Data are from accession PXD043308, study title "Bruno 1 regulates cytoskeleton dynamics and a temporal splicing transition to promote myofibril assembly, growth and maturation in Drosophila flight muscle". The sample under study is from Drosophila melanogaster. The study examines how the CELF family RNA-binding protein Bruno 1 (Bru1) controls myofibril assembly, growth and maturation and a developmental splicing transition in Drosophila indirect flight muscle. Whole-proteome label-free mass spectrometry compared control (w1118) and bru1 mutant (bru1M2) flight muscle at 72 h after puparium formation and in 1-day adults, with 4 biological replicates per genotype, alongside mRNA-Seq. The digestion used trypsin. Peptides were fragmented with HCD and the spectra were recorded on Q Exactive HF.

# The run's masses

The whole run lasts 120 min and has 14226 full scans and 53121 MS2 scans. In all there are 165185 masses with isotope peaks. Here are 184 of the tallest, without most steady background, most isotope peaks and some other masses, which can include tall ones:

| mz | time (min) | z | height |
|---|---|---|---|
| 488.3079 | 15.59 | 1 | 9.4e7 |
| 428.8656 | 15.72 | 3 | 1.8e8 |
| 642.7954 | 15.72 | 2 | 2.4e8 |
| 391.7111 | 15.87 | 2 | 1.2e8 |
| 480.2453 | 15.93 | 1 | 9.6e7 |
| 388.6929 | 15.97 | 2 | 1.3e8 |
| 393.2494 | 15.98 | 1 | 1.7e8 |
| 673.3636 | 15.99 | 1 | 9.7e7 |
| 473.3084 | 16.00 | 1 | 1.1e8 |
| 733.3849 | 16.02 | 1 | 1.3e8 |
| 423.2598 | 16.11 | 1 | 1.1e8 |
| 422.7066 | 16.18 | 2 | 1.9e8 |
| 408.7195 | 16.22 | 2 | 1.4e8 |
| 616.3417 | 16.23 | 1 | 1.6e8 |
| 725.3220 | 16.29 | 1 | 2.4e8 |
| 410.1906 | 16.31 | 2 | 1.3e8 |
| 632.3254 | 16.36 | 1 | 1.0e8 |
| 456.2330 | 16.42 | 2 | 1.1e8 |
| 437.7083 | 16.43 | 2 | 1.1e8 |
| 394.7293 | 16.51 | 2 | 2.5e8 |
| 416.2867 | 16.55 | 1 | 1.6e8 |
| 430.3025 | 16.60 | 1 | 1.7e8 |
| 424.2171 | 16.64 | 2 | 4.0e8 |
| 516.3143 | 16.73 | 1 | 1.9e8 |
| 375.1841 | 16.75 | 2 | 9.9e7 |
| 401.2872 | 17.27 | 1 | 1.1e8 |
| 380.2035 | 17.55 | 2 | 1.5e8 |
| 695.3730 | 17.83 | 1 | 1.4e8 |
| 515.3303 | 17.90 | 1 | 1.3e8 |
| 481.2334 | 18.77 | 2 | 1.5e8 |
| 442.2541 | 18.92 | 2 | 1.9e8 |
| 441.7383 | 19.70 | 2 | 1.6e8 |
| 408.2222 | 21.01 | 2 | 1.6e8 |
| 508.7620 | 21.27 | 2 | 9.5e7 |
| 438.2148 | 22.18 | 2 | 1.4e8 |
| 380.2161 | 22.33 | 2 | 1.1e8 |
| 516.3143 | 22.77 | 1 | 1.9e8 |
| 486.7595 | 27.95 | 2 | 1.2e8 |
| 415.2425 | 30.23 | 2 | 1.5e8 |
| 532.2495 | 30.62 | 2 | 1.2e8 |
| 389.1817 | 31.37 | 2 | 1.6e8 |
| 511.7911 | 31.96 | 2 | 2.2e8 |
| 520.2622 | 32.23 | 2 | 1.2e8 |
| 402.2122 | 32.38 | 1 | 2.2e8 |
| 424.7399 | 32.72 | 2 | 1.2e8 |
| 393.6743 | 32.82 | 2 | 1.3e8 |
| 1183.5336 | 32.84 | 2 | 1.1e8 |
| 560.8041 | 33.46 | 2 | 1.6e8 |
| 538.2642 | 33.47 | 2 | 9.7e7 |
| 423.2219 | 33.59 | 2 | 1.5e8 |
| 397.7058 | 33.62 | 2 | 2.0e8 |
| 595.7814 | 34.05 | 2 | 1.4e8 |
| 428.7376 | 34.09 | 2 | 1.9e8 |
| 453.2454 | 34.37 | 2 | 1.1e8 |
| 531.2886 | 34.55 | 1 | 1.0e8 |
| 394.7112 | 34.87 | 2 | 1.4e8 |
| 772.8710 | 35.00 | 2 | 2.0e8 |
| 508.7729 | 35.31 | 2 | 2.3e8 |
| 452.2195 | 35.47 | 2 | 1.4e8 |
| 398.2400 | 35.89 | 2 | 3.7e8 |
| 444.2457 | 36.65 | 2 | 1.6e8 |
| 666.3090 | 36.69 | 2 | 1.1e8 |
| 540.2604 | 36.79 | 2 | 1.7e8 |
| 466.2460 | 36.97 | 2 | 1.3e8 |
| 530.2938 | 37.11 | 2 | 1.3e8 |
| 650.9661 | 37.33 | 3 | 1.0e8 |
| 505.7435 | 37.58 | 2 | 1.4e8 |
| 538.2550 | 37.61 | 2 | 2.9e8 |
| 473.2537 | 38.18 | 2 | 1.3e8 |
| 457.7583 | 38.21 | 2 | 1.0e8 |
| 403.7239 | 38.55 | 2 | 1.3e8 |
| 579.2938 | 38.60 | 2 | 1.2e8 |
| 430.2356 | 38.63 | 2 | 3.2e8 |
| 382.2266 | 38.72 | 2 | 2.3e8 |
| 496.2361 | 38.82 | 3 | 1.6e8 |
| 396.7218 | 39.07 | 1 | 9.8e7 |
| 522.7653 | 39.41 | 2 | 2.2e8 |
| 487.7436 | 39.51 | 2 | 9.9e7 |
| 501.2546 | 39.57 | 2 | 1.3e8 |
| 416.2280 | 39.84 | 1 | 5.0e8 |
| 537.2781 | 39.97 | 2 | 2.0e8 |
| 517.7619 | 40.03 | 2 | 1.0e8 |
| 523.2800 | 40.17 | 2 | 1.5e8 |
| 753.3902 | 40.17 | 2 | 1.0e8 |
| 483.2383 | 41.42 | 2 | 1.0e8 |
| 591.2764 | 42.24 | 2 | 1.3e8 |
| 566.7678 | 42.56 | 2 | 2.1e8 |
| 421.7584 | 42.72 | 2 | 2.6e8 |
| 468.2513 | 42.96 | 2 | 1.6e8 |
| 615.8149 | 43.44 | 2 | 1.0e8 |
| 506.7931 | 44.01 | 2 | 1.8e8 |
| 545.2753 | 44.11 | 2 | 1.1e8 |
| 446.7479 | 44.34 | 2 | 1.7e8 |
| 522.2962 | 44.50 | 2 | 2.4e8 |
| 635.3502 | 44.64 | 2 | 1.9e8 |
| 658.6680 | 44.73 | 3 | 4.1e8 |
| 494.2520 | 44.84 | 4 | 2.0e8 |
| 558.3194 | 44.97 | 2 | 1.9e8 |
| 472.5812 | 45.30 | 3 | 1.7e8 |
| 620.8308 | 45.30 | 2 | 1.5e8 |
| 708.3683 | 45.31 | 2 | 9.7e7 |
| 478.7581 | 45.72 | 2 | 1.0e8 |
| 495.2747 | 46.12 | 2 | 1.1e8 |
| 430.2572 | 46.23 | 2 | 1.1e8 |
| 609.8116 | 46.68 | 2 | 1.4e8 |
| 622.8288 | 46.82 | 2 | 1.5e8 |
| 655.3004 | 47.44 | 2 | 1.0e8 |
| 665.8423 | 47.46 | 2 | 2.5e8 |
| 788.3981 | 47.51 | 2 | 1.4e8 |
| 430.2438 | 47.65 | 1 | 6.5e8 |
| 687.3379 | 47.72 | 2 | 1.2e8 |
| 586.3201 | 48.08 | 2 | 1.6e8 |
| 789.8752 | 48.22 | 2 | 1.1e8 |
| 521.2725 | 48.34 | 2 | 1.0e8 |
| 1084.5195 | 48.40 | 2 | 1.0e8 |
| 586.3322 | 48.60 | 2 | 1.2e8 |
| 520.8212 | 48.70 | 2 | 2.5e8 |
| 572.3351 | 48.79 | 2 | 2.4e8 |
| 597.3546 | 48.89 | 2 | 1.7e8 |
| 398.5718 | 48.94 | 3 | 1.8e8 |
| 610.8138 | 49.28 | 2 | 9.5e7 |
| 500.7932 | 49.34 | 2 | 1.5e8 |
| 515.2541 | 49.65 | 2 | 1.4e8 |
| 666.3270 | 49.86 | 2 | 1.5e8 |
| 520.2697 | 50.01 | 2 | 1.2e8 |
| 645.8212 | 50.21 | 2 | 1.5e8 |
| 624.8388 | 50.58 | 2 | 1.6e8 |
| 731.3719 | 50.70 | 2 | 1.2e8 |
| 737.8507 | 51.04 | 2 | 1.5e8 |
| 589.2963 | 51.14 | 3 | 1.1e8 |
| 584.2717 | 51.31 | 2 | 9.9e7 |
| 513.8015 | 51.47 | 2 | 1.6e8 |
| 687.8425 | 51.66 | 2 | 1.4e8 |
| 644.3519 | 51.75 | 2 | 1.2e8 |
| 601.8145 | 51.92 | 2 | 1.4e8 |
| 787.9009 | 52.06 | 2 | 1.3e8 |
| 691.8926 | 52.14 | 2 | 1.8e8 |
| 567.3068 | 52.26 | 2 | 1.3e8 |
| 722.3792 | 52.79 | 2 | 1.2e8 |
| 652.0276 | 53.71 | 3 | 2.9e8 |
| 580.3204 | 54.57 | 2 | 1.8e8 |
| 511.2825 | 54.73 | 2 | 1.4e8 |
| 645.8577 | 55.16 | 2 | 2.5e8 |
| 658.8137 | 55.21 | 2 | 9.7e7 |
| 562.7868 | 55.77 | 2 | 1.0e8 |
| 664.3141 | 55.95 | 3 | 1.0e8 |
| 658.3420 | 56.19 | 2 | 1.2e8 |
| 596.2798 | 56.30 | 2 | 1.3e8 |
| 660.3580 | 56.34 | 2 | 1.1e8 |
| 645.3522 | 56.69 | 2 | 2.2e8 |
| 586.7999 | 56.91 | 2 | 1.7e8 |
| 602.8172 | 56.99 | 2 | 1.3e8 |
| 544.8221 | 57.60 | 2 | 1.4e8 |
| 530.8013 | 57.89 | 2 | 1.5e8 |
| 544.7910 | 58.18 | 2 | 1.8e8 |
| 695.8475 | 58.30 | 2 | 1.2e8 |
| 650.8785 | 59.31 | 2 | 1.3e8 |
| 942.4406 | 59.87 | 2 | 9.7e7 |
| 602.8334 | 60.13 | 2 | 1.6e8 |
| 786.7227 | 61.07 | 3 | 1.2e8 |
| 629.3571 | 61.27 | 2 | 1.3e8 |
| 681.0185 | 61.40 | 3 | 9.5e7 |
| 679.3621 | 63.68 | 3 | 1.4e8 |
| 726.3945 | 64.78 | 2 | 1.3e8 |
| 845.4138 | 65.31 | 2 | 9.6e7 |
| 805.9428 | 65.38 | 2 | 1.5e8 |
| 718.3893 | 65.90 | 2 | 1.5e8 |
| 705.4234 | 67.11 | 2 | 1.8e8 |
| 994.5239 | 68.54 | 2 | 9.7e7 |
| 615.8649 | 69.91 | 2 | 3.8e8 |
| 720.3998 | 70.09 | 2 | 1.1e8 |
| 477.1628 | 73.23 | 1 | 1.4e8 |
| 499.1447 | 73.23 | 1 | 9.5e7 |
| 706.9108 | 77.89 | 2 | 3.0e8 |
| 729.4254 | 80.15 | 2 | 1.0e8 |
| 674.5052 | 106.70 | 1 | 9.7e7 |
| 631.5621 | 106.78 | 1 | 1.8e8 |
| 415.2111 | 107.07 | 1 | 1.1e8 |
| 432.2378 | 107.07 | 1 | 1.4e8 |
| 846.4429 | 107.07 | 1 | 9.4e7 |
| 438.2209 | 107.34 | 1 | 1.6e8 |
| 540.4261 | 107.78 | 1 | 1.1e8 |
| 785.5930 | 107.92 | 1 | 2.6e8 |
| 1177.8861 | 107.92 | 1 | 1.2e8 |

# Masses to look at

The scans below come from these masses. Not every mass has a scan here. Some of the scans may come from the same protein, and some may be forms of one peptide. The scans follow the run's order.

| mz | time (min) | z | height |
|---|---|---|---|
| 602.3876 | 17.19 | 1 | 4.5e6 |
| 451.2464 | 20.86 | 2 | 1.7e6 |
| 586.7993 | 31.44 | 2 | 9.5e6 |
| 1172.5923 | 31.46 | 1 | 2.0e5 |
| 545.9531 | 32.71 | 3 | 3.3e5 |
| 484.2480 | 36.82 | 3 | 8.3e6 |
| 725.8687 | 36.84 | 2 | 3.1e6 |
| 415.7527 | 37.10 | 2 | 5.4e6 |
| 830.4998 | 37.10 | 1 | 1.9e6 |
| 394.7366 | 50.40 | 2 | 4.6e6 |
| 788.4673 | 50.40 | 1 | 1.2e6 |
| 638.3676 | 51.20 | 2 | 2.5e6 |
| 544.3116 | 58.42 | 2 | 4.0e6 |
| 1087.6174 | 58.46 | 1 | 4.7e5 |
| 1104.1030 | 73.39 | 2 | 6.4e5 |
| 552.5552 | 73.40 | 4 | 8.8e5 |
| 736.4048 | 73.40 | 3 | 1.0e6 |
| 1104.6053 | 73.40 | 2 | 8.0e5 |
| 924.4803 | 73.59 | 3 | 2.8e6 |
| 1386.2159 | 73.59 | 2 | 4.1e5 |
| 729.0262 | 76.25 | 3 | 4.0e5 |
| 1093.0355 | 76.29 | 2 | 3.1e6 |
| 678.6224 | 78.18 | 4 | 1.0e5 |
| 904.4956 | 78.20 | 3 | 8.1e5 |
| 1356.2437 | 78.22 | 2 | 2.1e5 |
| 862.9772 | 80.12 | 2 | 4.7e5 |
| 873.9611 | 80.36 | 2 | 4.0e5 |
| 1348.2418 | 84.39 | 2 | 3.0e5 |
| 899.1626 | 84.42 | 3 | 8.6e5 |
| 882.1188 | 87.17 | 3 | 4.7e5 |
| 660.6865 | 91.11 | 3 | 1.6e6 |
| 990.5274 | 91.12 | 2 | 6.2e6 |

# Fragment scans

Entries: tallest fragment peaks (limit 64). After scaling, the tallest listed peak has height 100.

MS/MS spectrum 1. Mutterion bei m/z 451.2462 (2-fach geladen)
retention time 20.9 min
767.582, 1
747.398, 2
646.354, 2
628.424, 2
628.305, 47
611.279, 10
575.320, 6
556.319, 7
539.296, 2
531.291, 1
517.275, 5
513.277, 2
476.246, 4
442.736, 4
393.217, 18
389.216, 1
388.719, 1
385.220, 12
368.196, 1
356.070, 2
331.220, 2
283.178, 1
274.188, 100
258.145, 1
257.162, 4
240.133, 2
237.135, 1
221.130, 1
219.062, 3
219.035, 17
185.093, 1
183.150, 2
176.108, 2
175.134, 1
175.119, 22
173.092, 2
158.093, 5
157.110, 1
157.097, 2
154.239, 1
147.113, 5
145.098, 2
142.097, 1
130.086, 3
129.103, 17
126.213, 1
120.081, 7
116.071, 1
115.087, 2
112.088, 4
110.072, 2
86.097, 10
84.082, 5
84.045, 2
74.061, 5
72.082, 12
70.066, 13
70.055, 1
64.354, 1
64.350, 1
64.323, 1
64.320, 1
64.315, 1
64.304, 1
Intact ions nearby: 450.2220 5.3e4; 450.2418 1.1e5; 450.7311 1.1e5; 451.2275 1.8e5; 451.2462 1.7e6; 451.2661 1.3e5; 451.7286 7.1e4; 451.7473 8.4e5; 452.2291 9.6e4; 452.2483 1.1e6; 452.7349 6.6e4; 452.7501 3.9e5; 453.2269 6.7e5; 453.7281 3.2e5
Candidate sequences: {"RLDQDVR": "95%"}
Matched peaks: 175.12 y(1); 274.19 y(2); 389.22 y(3); 517.28 y(4); 385.22 b(3); 513.28 b(4); 628.31 b(5); 157.11 y(1)-H2O; 158.09 y(1)-NH3; 257.16 y(2)-NH3; 368.20 b(3)-NH3; 611.28 b(5)-NH3; 442.74 precursor-NH3(2+); 72.08 V immonium; 84.05 Q-NH3 immonium; 86.10 L/I immonium; 112.09 R-NH3 immonium

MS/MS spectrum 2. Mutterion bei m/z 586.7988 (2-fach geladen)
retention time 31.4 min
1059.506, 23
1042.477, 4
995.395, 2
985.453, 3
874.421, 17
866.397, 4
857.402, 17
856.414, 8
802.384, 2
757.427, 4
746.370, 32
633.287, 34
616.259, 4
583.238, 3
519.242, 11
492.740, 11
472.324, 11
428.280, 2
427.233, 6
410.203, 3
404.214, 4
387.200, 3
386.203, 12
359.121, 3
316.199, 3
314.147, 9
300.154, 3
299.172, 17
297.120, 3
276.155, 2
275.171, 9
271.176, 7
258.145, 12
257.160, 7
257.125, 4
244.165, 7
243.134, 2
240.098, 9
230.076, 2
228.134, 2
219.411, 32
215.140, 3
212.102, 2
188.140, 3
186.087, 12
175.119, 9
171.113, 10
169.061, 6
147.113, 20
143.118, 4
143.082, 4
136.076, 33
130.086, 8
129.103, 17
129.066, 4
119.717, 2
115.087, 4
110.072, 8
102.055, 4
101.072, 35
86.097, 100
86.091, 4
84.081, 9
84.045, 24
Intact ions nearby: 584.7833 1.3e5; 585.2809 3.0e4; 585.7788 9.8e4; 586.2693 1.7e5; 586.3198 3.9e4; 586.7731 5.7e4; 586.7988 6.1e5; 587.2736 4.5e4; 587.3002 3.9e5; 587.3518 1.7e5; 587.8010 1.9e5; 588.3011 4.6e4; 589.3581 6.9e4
Candidate sequences: {"IGQQLNDEQK": "99%"}
Matched peaks: 147.11 y(1); 275.17 y(2); 404.21 y(3); 519.24 y(4); 633.29 y(5); 746.37 y(6); 874.42 y(7); 1059.51 y(9); 171.11 b(2); 299.17 b(3); 427.23 b(4); 129.10 y(1)-H2O; 130.09 y(1)-NH3; 257.16 y(2)-H2O; 258.15 y(2)-NH3; 386.20 y(3)-H2O; 616.26 y(5)-NH3; 856.41 y(7)-H2O; 857.40 y(7)-NH3; 985.45 y(8)-NH3; 492.74 y(8)-H2O(2+); 1042.48 y(9)-NH3; 410.20 b(4)-NH3; 143.12 a(2); 271.18 a(3); 186.09 internal GQ; 228.13 internal LN; 230.08 internal ND; 257.13 internal QQ; 314.15 internal GQQ; 359.12 internal NDE; 84.05 E-H2O immonium; 84.08 K-NH3 immonium; 86.10 L/I immonium; 101.07 Q immonium; 102.06 E immonium

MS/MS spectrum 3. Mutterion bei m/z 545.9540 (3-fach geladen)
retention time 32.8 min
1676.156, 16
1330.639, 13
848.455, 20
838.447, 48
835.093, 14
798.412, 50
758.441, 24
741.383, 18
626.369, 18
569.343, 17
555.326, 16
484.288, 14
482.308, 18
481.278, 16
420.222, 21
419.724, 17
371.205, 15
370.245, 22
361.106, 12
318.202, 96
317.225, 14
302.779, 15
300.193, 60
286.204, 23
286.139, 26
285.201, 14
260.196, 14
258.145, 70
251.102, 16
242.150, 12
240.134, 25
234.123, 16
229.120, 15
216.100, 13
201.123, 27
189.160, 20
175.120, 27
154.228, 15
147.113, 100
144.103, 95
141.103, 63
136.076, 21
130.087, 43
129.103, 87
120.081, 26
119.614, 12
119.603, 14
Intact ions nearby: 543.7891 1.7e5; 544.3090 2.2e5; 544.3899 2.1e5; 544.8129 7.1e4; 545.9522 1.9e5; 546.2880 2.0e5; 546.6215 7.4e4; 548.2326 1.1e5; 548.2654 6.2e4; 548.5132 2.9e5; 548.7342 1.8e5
Candidate sequences: {"K[Carbamidomethyl]AIQANDPDAAISHK": "50%", "[Carbamidomethyl]-KAIQANDPDAAISHK": "20%"}
Too few site-determining ions to place the modification firmly.
Matched peaks for the first candidate: 147.11 y(1); 371.21 y(3); 484.29 y(4); 555.33 y(5); 626.37 y(6); 741.38 y(7); 838.45 y(8); 419.72 y(8)(2+); 370.25 b(3); 569.34 b(5); 798.41 b(7); 129.10 y(1)-H2O; 130.09 y(1)-NH3; 240.13 b(2)-NH3; 120.08 b(2)-H2O(2+); 481.28 b(4)-NH3

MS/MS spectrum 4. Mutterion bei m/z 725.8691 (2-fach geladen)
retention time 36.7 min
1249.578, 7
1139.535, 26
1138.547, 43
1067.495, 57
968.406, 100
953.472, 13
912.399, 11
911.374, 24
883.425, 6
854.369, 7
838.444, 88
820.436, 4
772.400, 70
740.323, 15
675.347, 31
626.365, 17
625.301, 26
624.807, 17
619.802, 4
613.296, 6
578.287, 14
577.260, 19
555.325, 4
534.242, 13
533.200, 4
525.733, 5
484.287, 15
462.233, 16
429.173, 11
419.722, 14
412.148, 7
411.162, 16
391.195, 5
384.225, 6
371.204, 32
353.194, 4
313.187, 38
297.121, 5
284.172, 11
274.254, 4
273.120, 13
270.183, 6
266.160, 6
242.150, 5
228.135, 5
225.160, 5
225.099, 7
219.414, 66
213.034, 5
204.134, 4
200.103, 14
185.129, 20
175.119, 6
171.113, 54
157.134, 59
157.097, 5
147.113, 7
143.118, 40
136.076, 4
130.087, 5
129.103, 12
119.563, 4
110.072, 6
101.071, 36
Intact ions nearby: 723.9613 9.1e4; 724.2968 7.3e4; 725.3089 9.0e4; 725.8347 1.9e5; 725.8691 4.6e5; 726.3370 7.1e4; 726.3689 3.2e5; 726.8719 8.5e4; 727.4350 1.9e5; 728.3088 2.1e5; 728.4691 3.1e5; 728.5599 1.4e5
Candidate sequences: {"AIQANDPDAAISHK": "99%"}
Matched peaks: 147.11 y(1); 284.17 y(2); 371.20 y(3); 484.29 y(4); 555.33 y(5); 626.37 y(6); 838.44 y(8); 419.72 y(8)(2+); 953.47 y(9); 1138.55 y(11); 185.13 b(2); 313.19 b(3); 384.23 b(4); 613.30 b(6); 129.10 y(1)-H2O; 130.09 y(1)-NH3; 266.16 y(2)-H2O; 353.19 y(3)-H2O; 820.44 y(8)-H2O; 1249.58 y(12)-NH3; 624.81 y(12)-H2O(2+); 625.30 y(12)-NH3(2+); 157.13 a(2); 200.10 internal QA; 225.10 internal SH; 242.15 internal IQ; 429.17 internal QAND; 101.07 Q immonium; 110.07 H immonium

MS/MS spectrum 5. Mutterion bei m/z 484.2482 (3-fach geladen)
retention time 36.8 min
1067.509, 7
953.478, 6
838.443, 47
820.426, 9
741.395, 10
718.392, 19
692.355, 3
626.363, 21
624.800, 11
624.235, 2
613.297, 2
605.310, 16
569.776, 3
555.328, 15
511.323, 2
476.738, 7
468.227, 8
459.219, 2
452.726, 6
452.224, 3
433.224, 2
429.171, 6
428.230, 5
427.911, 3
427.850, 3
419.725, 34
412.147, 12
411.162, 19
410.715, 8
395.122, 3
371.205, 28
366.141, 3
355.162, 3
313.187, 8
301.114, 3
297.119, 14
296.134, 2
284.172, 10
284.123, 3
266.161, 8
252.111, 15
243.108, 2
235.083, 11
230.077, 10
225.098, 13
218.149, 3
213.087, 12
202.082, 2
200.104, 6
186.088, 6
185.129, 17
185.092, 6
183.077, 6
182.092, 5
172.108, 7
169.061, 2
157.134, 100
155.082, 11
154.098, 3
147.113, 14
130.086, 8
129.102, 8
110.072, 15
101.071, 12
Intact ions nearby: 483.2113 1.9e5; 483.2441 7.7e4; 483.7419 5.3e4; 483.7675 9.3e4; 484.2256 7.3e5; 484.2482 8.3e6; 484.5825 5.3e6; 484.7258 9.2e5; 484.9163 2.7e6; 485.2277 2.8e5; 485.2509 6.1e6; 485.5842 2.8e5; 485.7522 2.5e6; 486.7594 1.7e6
Same neutral mass as scan 4, in a different charge state and at about the same time. Recurring here: that scan's y(1), y(2), y(3), y(5), y(6), y(8), y(8)(2+) and y(9).
Candidate sequences: {"AIQANDPDAAISHK": "99%"}
Matched peaks: 147.11 y(1); 284.17 y(2); 371.21 y(3); 555.33 y(5); 626.36 y(6); 741.40 y(7); 838.44 y(8); 419.73 y(8)(2+); 953.48 y(9); 1067.51 y(10); 569.78 y(11)(2+); 185.13 b(2); 313.19 b(3); 613.30 b(6); 129.10 y(1)-H2O; 130.09 y(1)-NH3; 266.16 y(2)-H2O; 820.43 y(8)-H2O; 410.72 y(8)-H2O(2+); 468.23 y(9)-H2O(2+); 624.80 y(12)-H2O(2+); 157.13 a(2); 172.11 internal QA-CO; 185.09 internal DP-CO; 186.09 internal AN; 200.10 internal QA; 202.08 internal ND-CO; 213.09 internal DP; 225.10 internal SH; 230.08 internal ND; 284.12 internal PDA; 301.11 internal AND; 355.16 internal PDAA; 429.17 internal QAND; 101.07 Q immonium; 110.07 H immonium

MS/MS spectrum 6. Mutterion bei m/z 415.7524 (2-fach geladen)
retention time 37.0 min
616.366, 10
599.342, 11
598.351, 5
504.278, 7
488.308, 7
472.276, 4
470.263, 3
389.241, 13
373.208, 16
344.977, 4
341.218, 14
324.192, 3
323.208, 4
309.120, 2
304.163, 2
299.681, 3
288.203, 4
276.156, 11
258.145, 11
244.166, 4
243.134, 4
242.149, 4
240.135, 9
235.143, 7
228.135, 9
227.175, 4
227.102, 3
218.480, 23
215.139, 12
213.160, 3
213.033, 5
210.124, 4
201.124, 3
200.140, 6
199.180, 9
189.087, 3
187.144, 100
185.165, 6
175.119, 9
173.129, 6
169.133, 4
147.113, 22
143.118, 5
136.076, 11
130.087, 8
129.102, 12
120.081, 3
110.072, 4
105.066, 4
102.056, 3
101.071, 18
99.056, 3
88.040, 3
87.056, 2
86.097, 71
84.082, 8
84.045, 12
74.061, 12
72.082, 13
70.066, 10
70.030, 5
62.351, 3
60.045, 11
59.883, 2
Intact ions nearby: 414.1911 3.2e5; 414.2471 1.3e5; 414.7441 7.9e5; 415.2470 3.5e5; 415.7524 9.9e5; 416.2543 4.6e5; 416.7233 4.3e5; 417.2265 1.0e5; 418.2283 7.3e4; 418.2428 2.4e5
Candidate sequences: {"TLQVIEK": "99%"}
Matched peaks: 147.11 y(1); 276.16 y(2); 389.24 y(3); 488.31 y(4); 616.37 y(5); 215.14 b(2); 129.10 y(1)-H2O; 130.09 y(1)-NH3; 258.15 y(2)-H2O; 598.35 y(5)-H2O; 599.34 y(5)-NH3; 299.68 y(5)-H2O(2+); 74.06 a(1); 187.14 a(2); 185.17 internal VI-CO; 200.14 internal QV-CO; 213.16 internal VI; 228.14 internal QV; 242.15 internal LQ; 243.13 internal IE; 341.22 internal LQV; 470.26 internal QVIE; 72.08 V immonium; 84.05 E-H2O immonium; 84.08 K-NH3 immonium; 86.10 L/I immonium; 101.07 Q immonium; 102.06 E immonium

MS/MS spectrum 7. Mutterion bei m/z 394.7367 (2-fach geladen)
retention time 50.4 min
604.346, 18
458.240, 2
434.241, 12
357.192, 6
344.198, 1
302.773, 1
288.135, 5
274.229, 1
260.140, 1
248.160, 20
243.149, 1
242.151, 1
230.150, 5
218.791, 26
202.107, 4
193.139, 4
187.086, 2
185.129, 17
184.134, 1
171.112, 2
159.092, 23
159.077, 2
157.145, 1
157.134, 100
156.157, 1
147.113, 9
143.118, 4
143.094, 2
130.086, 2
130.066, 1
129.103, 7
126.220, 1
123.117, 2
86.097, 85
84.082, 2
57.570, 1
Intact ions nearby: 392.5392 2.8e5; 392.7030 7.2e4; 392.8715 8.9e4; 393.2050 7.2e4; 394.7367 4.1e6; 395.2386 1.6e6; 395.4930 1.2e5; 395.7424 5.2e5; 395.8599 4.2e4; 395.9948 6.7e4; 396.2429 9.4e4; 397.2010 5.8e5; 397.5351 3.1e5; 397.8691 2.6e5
Candidate sequences: {"ALGLWTK": "99%"}
Matched peaks: 147.11 y(1); 248.16 y(2); 434.24 y(3); 604.35 y(5); 185.13 b(2); 242.15 b(3); 129.10 y(1)-H2O; 130.09 y(1)-NH3; 230.15 y(2)-H2O; 157.13 a(2); 143.12 internal LG-CO; 171.11 internal LG; 260.14 internal WT-CO; 288.14 internal WT; 357.19 internal GLW; 458.24 internal GLWT; 84.08 K-NH3 immonium; 86.10 L/I immonium; 159.09 W immonium

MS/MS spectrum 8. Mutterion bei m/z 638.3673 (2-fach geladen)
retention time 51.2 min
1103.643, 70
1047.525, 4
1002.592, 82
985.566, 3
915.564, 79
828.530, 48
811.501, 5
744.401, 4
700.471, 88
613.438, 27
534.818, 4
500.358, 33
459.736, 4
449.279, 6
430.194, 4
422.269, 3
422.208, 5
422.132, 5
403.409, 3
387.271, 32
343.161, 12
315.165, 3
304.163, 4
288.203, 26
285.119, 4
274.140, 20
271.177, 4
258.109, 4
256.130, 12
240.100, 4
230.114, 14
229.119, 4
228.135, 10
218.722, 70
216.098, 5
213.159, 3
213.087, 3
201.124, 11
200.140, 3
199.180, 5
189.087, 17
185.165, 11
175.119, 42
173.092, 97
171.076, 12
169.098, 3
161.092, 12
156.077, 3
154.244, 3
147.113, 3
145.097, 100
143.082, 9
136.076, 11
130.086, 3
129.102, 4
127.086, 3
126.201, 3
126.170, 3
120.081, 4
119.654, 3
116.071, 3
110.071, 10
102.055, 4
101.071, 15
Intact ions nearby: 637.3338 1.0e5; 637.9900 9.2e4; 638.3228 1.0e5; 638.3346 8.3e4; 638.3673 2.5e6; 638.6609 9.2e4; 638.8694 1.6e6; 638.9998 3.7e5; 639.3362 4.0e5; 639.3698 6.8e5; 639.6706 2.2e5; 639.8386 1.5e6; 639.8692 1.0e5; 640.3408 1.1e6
Candidate sequences: {"TATSSQSLLVIR": "99%"}
Matched peaks: 175.12 y(1); 288.20 y(2); 387.27 y(3); 500.36 y(4); 613.44 y(5); 700.47 y(6); 828.53 y(7); 915.56 y(8); 1002.59 y(9); 1103.64 y(10); 173.09 b(2); 274.14 b(3); 271.18 y(2)-NH3; 811.50 y(7)-NH3; 449.28 y(8)-H2O(2+); 985.57 y(9)-NH3; 256.13 b(3)-H2O; 343.16 b(4)-H2O; 430.19 b(5)-H2O; 145.10 a(2); 161.09 internal TS-CO; 171.08 internal TS-H2O; 185.17 internal LV-CO; 189.09 internal TS; 201.12 internal SL; 213.16 internal LV; 216.10 internal SQ; 101.07 Q immonium

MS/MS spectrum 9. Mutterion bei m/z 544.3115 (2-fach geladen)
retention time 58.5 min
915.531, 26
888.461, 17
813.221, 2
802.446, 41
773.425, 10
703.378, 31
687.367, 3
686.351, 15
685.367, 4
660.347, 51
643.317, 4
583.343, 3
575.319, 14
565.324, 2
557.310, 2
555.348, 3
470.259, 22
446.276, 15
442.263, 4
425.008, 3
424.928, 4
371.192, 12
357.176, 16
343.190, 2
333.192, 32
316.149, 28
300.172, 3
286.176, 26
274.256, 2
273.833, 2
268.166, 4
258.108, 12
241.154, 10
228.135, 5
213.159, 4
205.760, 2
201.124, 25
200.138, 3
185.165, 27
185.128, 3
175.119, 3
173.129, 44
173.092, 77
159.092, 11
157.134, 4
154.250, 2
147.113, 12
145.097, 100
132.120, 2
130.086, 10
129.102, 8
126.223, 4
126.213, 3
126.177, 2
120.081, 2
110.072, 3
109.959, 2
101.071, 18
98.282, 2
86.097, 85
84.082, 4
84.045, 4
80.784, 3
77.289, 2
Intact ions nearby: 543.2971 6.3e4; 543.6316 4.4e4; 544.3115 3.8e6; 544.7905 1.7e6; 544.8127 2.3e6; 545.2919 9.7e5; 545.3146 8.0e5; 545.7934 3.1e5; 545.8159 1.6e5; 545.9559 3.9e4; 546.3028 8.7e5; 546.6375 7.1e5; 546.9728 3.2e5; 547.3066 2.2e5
Candidate sequences: {"TALVQEIWK": "99%"}
Matched peaks: 147.11 y(1); 333.19 y(2); 446.28 y(3); 575.32 y(4); 703.38 y(5); 802.45 y(6); 915.53 y(7); 173.09 b(2); 286.18 b(3); 129.10 y(1)-H2O; 130.09 y(1)-NH3; 557.31 y(4)-H2O; 685.37 y(5)-H2O; 686.35 y(5)-NH3; 343.19 y(5)-H2O(2+); 268.17 b(3)-H2O; 145.10 a(2); 157.13 internal AL-CO; 185.13 internal AL; 185.17 internal LV-CO; 200.14 internal VQ-CO; 213.16 internal LV; 228.14 internal VQ; 258.11 internal QE; 300.17 internal IW; 357.18 internal VQE; 371.19 internal QEI; 470.26 internal LVQE; 84.05 E-H2O immonium; 84.08 K-NH3 immonium; 86.10 L/I immonium; 101.07 Q immonium; 159.09 W immonium

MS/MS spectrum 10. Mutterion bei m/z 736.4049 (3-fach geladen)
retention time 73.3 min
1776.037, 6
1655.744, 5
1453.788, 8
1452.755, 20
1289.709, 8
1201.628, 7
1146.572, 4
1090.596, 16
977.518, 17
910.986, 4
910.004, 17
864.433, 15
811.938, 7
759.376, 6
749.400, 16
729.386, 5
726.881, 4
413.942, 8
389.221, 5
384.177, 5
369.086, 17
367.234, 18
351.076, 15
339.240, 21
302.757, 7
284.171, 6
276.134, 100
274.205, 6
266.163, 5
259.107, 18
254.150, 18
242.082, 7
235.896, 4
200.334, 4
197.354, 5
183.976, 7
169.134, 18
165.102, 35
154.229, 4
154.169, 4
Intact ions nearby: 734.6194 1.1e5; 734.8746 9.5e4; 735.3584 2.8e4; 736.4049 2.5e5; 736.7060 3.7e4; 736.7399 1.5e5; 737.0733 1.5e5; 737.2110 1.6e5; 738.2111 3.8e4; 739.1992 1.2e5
Candidate sequences: {"FQIPVGIYAQLIDLNTHHK": "99%"}
Matched peaks: 284.17 y(2); 749.40 y(6); 864.43 y(7); 977.52 y(8); 1090.60 y(9); 1289.71 y(11); 1452.76 y(12); 726.88 y(12)(2+); 811.94 y(14)(2+); 910.00 y(16)(2+); 276.13 b(2); 389.22 b(3); 266.16 y(2)-H2O; 1201.63 y(10)-NH3; 259.11 b(2)-NH3; 254.15 internal PVG; 367.23 internal IPVG

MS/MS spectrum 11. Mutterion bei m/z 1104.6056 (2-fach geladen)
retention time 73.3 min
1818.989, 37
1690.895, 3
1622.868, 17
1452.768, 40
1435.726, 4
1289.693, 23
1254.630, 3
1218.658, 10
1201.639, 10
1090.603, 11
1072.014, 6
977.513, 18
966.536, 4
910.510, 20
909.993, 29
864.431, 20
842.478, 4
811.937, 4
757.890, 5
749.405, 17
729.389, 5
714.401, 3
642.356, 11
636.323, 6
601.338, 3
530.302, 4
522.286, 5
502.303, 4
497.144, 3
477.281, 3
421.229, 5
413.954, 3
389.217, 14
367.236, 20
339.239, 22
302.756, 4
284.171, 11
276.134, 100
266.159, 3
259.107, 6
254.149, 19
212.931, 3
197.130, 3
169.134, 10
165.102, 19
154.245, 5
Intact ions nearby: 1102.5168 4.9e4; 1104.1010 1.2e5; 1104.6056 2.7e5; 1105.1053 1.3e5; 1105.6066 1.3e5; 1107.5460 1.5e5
Candidate sequences: {"FQIPVGIYAQLIDLNTHHK picked at isotope +1": "99%"}
Matched peaks: 284.17 y(2); 421.23 y(3); 522.29 y(4); 636.32 y(5); 749.41 y(6); 864.43 y(7); 977.51 y(8); 1090.60 y(9); 1218.66 y(10); 1289.69 y(11); 1452.77 y(12); 1622.87 y(14); 811.94 y(14)(2+); 1818.99 y(16); 909.99 y(16)(2+); 966.54 y(17)(2+); 276.13 b(2); 389.22 b(3); 642.36 b(6); 266.16 y(2)-H2O; 1201.64 y(10)-NH3; 1435.73 y(12)-NH3; 259.11 b(2)-NH3; 169.13 internal PV-CO; 197.13 internal PV; 254.15 internal PVG; 367.24 internal IPVG; 601.34 internal PVGIYA

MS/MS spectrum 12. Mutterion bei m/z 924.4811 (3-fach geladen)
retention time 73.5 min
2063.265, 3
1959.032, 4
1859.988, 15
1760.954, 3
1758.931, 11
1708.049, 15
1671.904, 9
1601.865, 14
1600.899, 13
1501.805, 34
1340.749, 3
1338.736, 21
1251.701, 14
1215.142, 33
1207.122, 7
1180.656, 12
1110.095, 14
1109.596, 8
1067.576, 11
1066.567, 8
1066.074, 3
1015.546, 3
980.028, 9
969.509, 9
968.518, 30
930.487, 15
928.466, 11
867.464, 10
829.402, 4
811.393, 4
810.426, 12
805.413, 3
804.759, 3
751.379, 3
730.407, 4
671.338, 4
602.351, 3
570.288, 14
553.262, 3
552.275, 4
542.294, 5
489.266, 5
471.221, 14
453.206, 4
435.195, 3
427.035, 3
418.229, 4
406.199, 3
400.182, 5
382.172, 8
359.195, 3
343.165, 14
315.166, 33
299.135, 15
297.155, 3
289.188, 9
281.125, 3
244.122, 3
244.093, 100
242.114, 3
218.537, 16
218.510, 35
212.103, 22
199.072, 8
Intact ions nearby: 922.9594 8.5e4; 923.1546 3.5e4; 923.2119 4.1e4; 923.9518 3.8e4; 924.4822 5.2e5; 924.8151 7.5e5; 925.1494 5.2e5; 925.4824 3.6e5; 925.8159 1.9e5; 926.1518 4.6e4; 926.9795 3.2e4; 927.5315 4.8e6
Candidate sequences: {"DAGVPNSTAVTSAVYSALVTHQIAEAAK": "99%"}
Matched peaks: 289.19 y(3); 418.23 y(4); 489.27 y(5); 602.35 y(6); 730.41 y(7); 867.46 y(8); 968.52 y(9); 1067.58 y(10); 1180.66 y(11); 1251.70 y(12); 1338.74 y(13); 1501.81 y(14); 1671.90 y(16); 1758.93 y(17); 1859.99 y(18); 930.49 y(18)(2+); 1959.03 y(19); 980.03 y(19)(2+); 1015.55 y(20)(2+); 1066.07 y(21)(2+); 1109.60 y(22)(2+); 1215.14 y(24)(2+); 244.09 b(3); 343.17 b(4); 315.17 a(4); 212.10 internal PN; 281.13 internal PNS-H2O; 299.14 internal PNS; 359.20 internal STAV; 400.18 internal PNST; 471.22 internal PNSTA; 570.29 internal PNSTAV; 1066.57 y(21)(2+) M+1; 1110.10 y(22)(2+) M+1

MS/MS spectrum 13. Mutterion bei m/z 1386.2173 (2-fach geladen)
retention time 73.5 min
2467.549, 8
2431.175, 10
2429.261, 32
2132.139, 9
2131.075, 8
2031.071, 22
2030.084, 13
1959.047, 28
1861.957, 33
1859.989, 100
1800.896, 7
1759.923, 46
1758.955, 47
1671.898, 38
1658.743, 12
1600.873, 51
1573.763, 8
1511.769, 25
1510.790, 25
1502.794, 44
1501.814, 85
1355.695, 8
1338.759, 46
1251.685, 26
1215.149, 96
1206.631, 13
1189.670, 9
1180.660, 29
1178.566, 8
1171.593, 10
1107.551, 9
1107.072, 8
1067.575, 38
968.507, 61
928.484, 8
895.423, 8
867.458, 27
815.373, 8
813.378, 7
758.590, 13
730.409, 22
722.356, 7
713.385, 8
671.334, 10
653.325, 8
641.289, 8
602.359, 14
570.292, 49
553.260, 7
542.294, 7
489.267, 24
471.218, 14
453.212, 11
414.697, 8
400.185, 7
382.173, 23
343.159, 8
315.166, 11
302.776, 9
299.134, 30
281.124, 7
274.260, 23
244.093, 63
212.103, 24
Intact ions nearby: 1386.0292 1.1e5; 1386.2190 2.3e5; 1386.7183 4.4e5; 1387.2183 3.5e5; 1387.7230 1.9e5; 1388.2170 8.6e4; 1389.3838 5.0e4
Same neutral mass as scan 12, in a different charge state and at about the same time. Shared peaks include scan 12's y(12), y(13), y(14), y(16), y(17), y(18), y(19) and y(24)(2+).
Candidate sequences: {"DAGVPNSTAVTSAVYSALVTHQIAEAAK": "99%"}
Matched peaks: 489.27 y(5); 602.36 y(6); 730.41 y(7); 867.46 y(8); 968.51 y(9); 1067.58 y(10); 1180.66 y(11); 1251.69 y(12); 1338.76 y(13); 1501.81 y(14); 1600.87 y(15); 1671.90 y(16); 1758.96 y(17); 1859.99 y(18); 1959.05 y(19); 2030.08 y(20); 2429.26 y(24); 1215.15 y(24)(2+); 244.09 b(3); 343.16 b(4); 641.29 b(7); 813.38 b(9); 713.39 y(7)-NH3; 1206.63 y(24)-NH3(2+); 895.42 b(10)-NH3; 1573.76 b(17)-H2O; 315.17 a(4); 212.10 internal PN; 281.12 internal PNS-H2O; 299.13 internal PNS; 400.19 internal PNST; 471.22 internal PNSTA; 570.29 internal PNSTAV; 2031.07 y(20) M+1

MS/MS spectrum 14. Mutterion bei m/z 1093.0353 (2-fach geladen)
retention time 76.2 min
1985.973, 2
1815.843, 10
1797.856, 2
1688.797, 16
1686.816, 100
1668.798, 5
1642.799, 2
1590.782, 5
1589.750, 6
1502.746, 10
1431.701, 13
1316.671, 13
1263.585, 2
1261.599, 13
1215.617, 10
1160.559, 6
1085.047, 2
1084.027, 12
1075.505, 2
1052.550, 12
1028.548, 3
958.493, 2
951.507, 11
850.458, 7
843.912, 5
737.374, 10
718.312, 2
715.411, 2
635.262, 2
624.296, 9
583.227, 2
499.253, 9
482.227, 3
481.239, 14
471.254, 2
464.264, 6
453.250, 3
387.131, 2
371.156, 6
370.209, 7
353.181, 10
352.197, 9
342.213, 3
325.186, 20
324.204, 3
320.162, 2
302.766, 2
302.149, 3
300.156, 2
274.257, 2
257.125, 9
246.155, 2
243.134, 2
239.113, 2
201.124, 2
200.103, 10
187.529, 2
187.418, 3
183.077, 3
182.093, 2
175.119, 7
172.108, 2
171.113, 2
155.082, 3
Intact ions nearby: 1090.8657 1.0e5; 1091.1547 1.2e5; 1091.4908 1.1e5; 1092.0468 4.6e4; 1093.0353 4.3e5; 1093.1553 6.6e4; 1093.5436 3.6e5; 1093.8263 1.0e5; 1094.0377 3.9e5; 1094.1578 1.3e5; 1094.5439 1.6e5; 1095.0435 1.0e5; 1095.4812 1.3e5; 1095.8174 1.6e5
Candidate sequences: {"QAGLEPSADTYTTLLC[Carbamidomethyl]AFAR": "99%"}
Matched peaks: 175.12 y(1); 246.16 y(2); 464.26 y(4); 624.30 y(5); 737.37 y(6); 850.46 y(7); 951.51 y(8); 1052.55 y(9); 1215.62 y(10); 1316.67 y(11); 1431.70 y(12); 1502.75 y(13); 1589.75 y(14); 1686.82 y(15); 843.91 y(15)(2+); 1815.84 y(16); 1985.97 y(18); 200.10 b(2); 257.13 b(3); 370.21 b(4); 499.25 b(5); 1668.80 y(15)-H2O; 1797.86 y(16)-H2O; 182.09 b(2)-H2O; 183.08 b(2)-NH3; 239.11 b(3)-H2O; 352.20 b(4)-H2O; 353.18 b(4)-NH3; 481.24 b(5)-H2O; 482.23 b(5)-NH3; 172.11 a(2); 342.21 a(4); 471.25 a(5); 1084.03 precursor-H2O(2+); 171.11 internal GL; 243.13 internal LE; 300.16 internal GLE; 371.16 internal PSAD

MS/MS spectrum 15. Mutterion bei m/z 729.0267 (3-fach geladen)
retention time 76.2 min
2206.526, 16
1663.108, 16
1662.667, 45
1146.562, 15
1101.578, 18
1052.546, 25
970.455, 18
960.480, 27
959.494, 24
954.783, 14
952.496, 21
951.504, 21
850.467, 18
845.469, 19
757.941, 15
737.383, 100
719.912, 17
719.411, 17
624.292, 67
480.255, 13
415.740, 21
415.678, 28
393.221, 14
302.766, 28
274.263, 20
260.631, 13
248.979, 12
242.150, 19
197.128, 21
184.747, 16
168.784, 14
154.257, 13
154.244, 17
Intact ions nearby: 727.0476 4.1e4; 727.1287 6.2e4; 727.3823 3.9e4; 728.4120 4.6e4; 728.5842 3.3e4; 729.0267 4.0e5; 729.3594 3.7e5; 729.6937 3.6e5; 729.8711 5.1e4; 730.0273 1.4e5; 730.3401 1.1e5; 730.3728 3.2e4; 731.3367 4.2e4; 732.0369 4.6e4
Same neutral mass as scan 14, at another charge and at about the same time. Recurring here: scan 14's y(5), y(6), y(7), y(8) and y(9).
Candidate sequences: {"QAGLEPSADTYTTLLC[Carbamidomethyl]AFAR": "90%"}
Matched peaks: 393.22 y(3); 624.29 y(5); 737.38 y(6); 850.47 y(7); 951.50 y(8); 1052.55 y(9); 970.46 b(10); 242.15 internal AGL

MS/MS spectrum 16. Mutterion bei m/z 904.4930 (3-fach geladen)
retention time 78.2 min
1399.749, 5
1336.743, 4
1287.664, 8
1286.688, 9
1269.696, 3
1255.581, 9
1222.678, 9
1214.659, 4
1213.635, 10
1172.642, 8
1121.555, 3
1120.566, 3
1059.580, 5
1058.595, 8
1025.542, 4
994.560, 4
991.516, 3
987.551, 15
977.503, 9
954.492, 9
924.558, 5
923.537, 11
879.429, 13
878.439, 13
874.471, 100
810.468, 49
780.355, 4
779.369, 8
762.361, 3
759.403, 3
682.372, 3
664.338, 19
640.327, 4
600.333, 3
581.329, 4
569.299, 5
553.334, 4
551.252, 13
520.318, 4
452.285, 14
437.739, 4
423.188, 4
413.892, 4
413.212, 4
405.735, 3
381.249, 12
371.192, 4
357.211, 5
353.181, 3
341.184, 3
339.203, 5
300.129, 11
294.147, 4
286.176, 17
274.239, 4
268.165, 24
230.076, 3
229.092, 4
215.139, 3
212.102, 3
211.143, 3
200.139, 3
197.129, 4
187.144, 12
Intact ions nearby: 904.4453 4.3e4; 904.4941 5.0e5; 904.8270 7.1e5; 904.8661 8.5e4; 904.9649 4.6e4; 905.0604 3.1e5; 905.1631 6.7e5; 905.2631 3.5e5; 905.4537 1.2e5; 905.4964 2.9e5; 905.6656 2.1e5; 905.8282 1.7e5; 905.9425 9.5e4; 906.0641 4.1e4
Candidate sequences: {"ALTIATEAGLTNGVINNALPLLQEM[Oxidation]K": "90%"}
Matched peaks: 294.15 y(2); 423.19 y(3); 212.10 y(3)(2+); 551.25 y(4); 664.34 y(5); 874.47 y(7); 437.74 y(7)(2+); 987.55 y(8); 1058.60 y(9); 1172.64 y(10); 1286.69 y(11); 1399.75 y(12); 286.18 b(3); 1213.64 b(13); 600.33 y(5)-CH4SO; 759.40 y(6)-H2O; 810.47 y(7)-CH4SO; 1222.68 y(11)-CH4SO; 268.17 b(3)-H2O; 381.25 b(4)-H2O; 452.29 b(5)-H2O; 553.33 b(6)-H2O; 682.37 b(7)-H2O; 923.54 b(10)-H2O; 187.14 internal LT-CO; 197.13 internal LT-H2O; 211.14 internal LP; 215.14 internal LT; 229.09 internal NN; 300.13 internal NNA; 353.18 internal LQE-H2O; 371.19 internal LQE; 413.21 internal INNA; 581.33 internal PLLQE

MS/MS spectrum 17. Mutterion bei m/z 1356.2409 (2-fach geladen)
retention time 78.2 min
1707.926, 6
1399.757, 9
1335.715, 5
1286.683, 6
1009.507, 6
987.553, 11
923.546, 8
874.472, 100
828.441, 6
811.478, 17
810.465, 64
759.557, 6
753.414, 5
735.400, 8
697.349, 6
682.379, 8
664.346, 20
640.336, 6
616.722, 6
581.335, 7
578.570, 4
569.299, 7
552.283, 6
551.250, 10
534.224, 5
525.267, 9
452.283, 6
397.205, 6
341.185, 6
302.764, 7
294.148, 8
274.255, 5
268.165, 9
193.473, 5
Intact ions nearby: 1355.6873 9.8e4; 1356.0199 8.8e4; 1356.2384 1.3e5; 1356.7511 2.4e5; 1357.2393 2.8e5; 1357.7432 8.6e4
Same neutral mass as scan 16, in a different charge state and at about the same time. Recurring here: scan 16's y(2), y(4), y(7), y(8), y(11) and y(12).
Candidate sequences: {"ALTIATEAGLTNGVINNALPLLQEM[Oxidation]K": "90%"}
Matched peaks: 294.15 y(2); 551.25 y(4); 874.47 y(7); 987.55 y(8); 1286.68 y(11); 1399.76 y(12); 828.44 b(9); 534.22 y(4)-NH3; 268.17 b(3)-H2O; 452.28 b(5)-H2O; 682.38 b(7)-H2O; 753.41 b(8)-H2O

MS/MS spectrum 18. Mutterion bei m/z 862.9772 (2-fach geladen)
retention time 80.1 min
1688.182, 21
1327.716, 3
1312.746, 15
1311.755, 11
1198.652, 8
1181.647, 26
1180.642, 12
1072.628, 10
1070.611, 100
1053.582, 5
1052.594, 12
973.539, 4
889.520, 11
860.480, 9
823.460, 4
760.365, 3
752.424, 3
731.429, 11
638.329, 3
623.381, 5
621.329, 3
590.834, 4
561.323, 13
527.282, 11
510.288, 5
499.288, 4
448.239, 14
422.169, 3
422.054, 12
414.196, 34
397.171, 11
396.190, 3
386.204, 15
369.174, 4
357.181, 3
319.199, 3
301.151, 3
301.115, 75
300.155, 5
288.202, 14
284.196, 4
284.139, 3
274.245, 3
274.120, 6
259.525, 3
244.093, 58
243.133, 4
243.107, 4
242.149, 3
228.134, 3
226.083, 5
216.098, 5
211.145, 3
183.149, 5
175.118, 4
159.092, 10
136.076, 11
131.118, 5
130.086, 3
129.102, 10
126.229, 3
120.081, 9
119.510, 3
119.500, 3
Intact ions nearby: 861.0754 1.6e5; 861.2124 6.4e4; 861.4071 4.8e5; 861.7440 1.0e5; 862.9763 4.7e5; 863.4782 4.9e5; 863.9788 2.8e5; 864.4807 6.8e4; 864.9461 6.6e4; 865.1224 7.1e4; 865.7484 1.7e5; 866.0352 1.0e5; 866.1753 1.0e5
Candidate sequences: {"NEGLLQPLEGLIEATK": "99%"}
Matched peaks: 319.20 y(3); 448.24 y(4); 561.32 y(5); 731.43 y(7); 860.48 y(8); 973.54 y(9); 1070.61 y(10); 1198.65 y(11); 1311.76 y(12); 244.09 b(2); 301.12 b(3); 414.20 b(4); 527.28 b(5); 129.10 y(1)-H2O; 130.09 y(1)-NH3; 1052.59 y(10)-H2O; 1053.58 y(10)-NH3; 1180.64 y(11)-H2O; 1181.65 y(11)-NH3; 590.83 y(11)-H2O(2+); 226.08 b(2)-H2O; 396.19 b(4)-H2O; 397.17 b(4)-NH3; 216.10 a(2); 386.20 a(4); 499.29 a(5); 183.15 internal PL-CO; 211.15 internal PL; 242.15 internal LQ; 243.13 internal LE; 284.20 internal GLL; 300.16 internal EGL; 510.29 internal PLEGL

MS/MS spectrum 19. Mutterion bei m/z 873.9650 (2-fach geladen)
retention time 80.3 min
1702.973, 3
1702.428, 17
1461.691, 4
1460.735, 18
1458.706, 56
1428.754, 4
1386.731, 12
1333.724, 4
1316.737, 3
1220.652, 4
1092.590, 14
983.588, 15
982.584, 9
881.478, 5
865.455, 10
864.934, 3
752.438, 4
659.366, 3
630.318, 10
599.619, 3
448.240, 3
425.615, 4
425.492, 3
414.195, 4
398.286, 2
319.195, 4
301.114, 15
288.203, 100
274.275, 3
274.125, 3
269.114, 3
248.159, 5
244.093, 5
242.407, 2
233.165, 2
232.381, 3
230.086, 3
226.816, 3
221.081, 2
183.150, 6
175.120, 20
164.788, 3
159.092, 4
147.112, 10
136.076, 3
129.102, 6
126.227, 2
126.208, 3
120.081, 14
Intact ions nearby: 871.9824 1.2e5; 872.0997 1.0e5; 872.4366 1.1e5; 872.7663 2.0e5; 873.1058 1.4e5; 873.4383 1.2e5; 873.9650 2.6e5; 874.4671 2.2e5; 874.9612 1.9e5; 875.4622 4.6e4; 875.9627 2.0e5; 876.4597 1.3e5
Against scan 18, the neutral mass is about 21.98 Da heavier. Recurring here: scan 18's b(2), b(3), b(4), y(3) and y(4). Moved by the same mass: scan 18's y(10) to 1092.59, y(11) to 1220.65, y(12) to 1333.72.
Candidate sequences: {"NEGLLQPLEGLIEATK, carrying a sodium ion in place of a proton (+21.982 Da) at an undetermined site": "90%"}
Matched peaks: 147.11 y(1); 248.16 y(2); 319.20 y(3); 448.24 y(4); 1092.59 y(10); 1220.65 y(11); 1333.72 y(12); 752.44 y(14)(2+); 244.09 b(2); 301.11 b(3); 414.20 b(4); 1428.75 b(13); 129.10 y(1)-H2O; 865.46 precursor-NH3(2+)

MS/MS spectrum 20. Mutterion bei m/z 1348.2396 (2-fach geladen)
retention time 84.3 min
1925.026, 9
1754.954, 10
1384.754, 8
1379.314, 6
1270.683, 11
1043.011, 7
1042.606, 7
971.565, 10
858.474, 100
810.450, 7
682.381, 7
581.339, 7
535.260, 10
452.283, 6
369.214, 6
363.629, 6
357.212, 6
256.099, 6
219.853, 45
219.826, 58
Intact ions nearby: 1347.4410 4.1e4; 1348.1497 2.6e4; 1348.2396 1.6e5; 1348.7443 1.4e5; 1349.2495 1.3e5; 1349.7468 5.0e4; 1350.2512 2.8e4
Relative to scan 16, this peptide measures about 15.99 Da lighter. Moved by the same mass: that scan's y(4) to 535.26, y(7) to 858.47, y(8) to 971.57, y(9) to 1042.61, y(11) to 1270.68.
Candidate sequences: {"ALTIATEAGLTNGVINNALPLLQEMK": "90%"}
Matched peaks: 535.26 y(4); 858.47 y(7); 971.57 y(8); 1042.61 y(9); 1270.68 y(11); 1754.95 y(16); 1925.03 y(18); 452.28 b(5)-H2O; 682.38 b(7)-H2O; 810.45 b(9)-H2O

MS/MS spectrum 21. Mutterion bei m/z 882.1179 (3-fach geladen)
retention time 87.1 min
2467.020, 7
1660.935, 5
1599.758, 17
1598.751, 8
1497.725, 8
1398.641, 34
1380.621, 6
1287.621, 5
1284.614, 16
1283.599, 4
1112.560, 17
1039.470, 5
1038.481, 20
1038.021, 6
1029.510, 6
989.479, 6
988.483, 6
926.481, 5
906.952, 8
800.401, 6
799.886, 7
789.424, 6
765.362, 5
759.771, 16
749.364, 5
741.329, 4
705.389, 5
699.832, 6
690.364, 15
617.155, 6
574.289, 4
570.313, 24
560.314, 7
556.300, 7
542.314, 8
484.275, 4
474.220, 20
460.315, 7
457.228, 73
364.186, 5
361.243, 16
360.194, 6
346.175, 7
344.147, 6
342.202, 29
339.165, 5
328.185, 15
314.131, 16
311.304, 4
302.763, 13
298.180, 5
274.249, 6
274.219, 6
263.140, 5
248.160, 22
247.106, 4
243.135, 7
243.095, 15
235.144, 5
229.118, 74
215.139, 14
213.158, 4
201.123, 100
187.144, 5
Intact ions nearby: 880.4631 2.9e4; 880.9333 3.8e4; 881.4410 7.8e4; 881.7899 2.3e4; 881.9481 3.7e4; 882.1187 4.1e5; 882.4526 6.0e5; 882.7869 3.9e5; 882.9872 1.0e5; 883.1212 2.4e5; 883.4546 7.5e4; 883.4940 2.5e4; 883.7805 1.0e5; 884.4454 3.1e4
Candidate sequences: {"DLLDIVYTLTVNGN[Deamidated]GEHVDDVLTK": "90%", "DLLDIVYTLTVN[Deamidated]GNGEHVDDVLTK": "5%"}
Too few site-determining ions to place the modification firmly.
Matched peaks for the first candidate: 248.16 y(2); 361.24 y(3); 460.32 y(4); 690.36 y(6); 789.42 y(7); 926.48 y(8); 1112.56 y(10); 1284.61 y(12); 1398.64 y(13); 699.83 y(13)(2+); 1497.73 y(14); 749.36 y(14)(2+); 1598.75 y(15); 799.89 y(15)(2+); 906.95 y(17)(2+); 988.48 y(18)(2+); 1038.02 y(19)(2+); 229.12 b(2); 342.20 b(3); 457.23 b(4); 570.31 b(5); 1380.62 y(13)-H2O; 1029.51 y(19)-NH3(2+); 201.12 a(2); 542.31 a(5); 187.14 internal TL-CO; 213.16 internal IV; 215.14 internal TL; 235.14 internal VY-CO; 263.14 internal VY; 328.19 internal DIV; 346.18 internal VYT-H2O; 364.19 internal VYT

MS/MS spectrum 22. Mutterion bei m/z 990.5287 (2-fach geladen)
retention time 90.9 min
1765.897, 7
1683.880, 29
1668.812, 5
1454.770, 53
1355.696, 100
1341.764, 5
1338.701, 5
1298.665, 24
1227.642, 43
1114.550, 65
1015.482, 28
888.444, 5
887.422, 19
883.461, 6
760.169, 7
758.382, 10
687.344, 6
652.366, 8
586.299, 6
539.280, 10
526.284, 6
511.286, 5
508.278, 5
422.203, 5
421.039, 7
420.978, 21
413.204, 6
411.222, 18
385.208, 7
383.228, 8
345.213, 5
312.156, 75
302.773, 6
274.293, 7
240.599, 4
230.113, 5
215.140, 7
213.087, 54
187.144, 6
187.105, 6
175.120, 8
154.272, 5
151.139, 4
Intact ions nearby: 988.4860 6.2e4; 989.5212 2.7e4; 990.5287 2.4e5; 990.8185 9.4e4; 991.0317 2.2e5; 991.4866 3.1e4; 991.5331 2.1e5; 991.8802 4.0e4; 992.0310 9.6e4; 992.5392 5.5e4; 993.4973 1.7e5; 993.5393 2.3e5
Candidate sequences: {"ITPDVVGAIVQEATTYFR": "99%"}
Matched peaks: 175.12 y(1); 586.30 y(4); 687.34 y(5); 758.38 y(6); 887.42 y(7); 1015.48 y(8); 1114.55 y(9); 1227.64 y(10); 1298.67 y(11); 1355.70 y(12); 1454.77 y(13); 1765.90 y(16); 883.46 y(16)(2+); 215.14 b(2); 526.28 b(5); 508.28 b(5)-H2O; 187.14 a(2); 213.09 internal PD; 312.16 internal PDV; 411.22 internal PDVV; 413.20 internal TPDV; 539.28 internal PDVVGA

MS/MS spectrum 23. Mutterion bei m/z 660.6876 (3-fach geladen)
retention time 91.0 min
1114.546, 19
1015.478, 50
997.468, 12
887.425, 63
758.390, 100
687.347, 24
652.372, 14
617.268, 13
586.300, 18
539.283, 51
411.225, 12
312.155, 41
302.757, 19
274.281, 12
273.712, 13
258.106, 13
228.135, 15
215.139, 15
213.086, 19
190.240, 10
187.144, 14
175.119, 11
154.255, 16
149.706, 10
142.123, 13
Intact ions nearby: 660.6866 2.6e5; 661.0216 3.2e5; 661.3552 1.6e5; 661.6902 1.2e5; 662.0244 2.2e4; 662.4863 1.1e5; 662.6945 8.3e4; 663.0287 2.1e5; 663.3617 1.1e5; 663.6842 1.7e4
The same neutral mass as scan 22, at another charge and at about the same time. The peaks in common include scan 22's b(2), y(1), y(4), y(5), y(6), y(7), y(8) and y(9).
Candidate sequences: {"ITPDVVGAIVQEATTYFR": "90%"}
Matched peaks: 175.12 y(1); 586.30 y(4); 687.35 y(5); 758.39 y(6); 887.43 y(7); 1015.48 y(8); 1114.55 y(9); 215.14 b(2); 997.47 y(8)-H2O; 187.14 a(2); 213.09 internal PD; 228.14 internal VQ; 258.11 internal QE; 312.16 internal PDV; 411.23 internal PDVV; 539.28 internal PDVVGA

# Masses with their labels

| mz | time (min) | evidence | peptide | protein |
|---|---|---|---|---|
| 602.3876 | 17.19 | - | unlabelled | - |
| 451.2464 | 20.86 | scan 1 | RLDQDVR | bsf |
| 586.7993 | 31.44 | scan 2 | IGQQLNDEQK | bsf |
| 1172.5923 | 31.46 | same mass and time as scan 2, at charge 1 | IGQQLNDEQK | bsf |
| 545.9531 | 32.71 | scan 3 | K[Carbamidomethyl]AIQANDPDAAISHK (uncertain) | bsf, if the peptide is right |
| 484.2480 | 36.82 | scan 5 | AIQANDPDAAISHK | bsf |
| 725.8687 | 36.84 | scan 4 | AIQANDPDAAISHK | bsf |
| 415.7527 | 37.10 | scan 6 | TLQVIEK | bsf |
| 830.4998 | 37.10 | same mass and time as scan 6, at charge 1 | TLQVIEK | bsf |
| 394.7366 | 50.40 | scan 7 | ALGLWTK | bsf |
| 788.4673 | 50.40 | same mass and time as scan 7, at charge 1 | ALGLWTK | bsf |
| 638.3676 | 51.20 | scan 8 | TATSSQSLLVIR | bsf |
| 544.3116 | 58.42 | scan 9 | TALVQEIWK | bsf |
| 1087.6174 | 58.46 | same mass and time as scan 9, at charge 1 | TALVQEIWK | bsf |
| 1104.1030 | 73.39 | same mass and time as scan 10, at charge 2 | FQIPVGIYAQLIDLNTHHK | bsf |
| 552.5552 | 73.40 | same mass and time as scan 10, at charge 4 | FQIPVGIYAQLIDLNTHHK | bsf |
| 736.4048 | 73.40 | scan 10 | FQIPVGIYAQLIDLNTHHK | bsf |
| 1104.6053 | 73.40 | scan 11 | FQIPVGIYAQLIDLNTHHK picked at isotope +1 | bsf |
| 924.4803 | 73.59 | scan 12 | DAGVPNSTAVTSAVYSALVTHQIAEAAK | bsf |
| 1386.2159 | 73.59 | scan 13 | DAGVPNSTAVTSAVYSALVTHQIAEAAK | bsf |
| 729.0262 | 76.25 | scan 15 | QAGLEPSADTYTTLLC[Carbamidomethyl]AFAR | bsf |
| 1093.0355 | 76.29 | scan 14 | QAGLEPSADTYTTLLC[Carbamidomethyl]AFAR | bsf |
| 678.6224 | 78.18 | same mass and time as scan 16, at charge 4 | ALTIATEAGLTNGVINNALPLLQEM[Oxidation]K | bsf |
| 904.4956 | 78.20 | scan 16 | ALTIATEAGLTNGVINNALPLLQEM[Oxidation]K | bsf |
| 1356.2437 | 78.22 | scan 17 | ALTIATEAGLTNGVINNALPLLQEM[Oxidation]K | bsf |
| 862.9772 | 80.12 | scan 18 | NEGLLQPLEGLIEATK | bsf |
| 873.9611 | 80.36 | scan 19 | NEGLLQPLEGLIEATK plus a sodium ion in place of a proton (+21.982 Da), site not determined | bsf |
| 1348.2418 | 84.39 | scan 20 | ALTIATEAGLTNGVINNALPLLQEMK | bsf |
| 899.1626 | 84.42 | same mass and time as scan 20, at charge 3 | ALTIATEAGLTNGVINNALPLLQEMK | bsf |
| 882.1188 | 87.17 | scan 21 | DLLDIVYTLTVNGN[Deamidated]GEHVDDVLTK (site uncertain) | bsf |
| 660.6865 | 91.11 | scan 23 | ITPDVVGAIVQEATTYFR | bsf |
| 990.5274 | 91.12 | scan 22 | ITPDVVGAIVQEATTYFR | bsf |

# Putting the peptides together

- Scans 1, 2, 4, 5, 6, 7, 8, 9, 10, 11, 12, 13, 14, 15, 16, 17, 18, 19, 20, 21, 22 and 23: 14 peptides of Leucine-rich PPR motif-containing protein, mitochondrial (bsf, Q9VJ86). These scans cover residues 67-73, 95-106, 121-129, 238-257, 282-305, 386-411, 476-503, 569-586, 694-700, 706-724, 935-950, 977-983, 1078-1091 and 1159-1168 of its 1412 residues. Scan 3 may belong here too.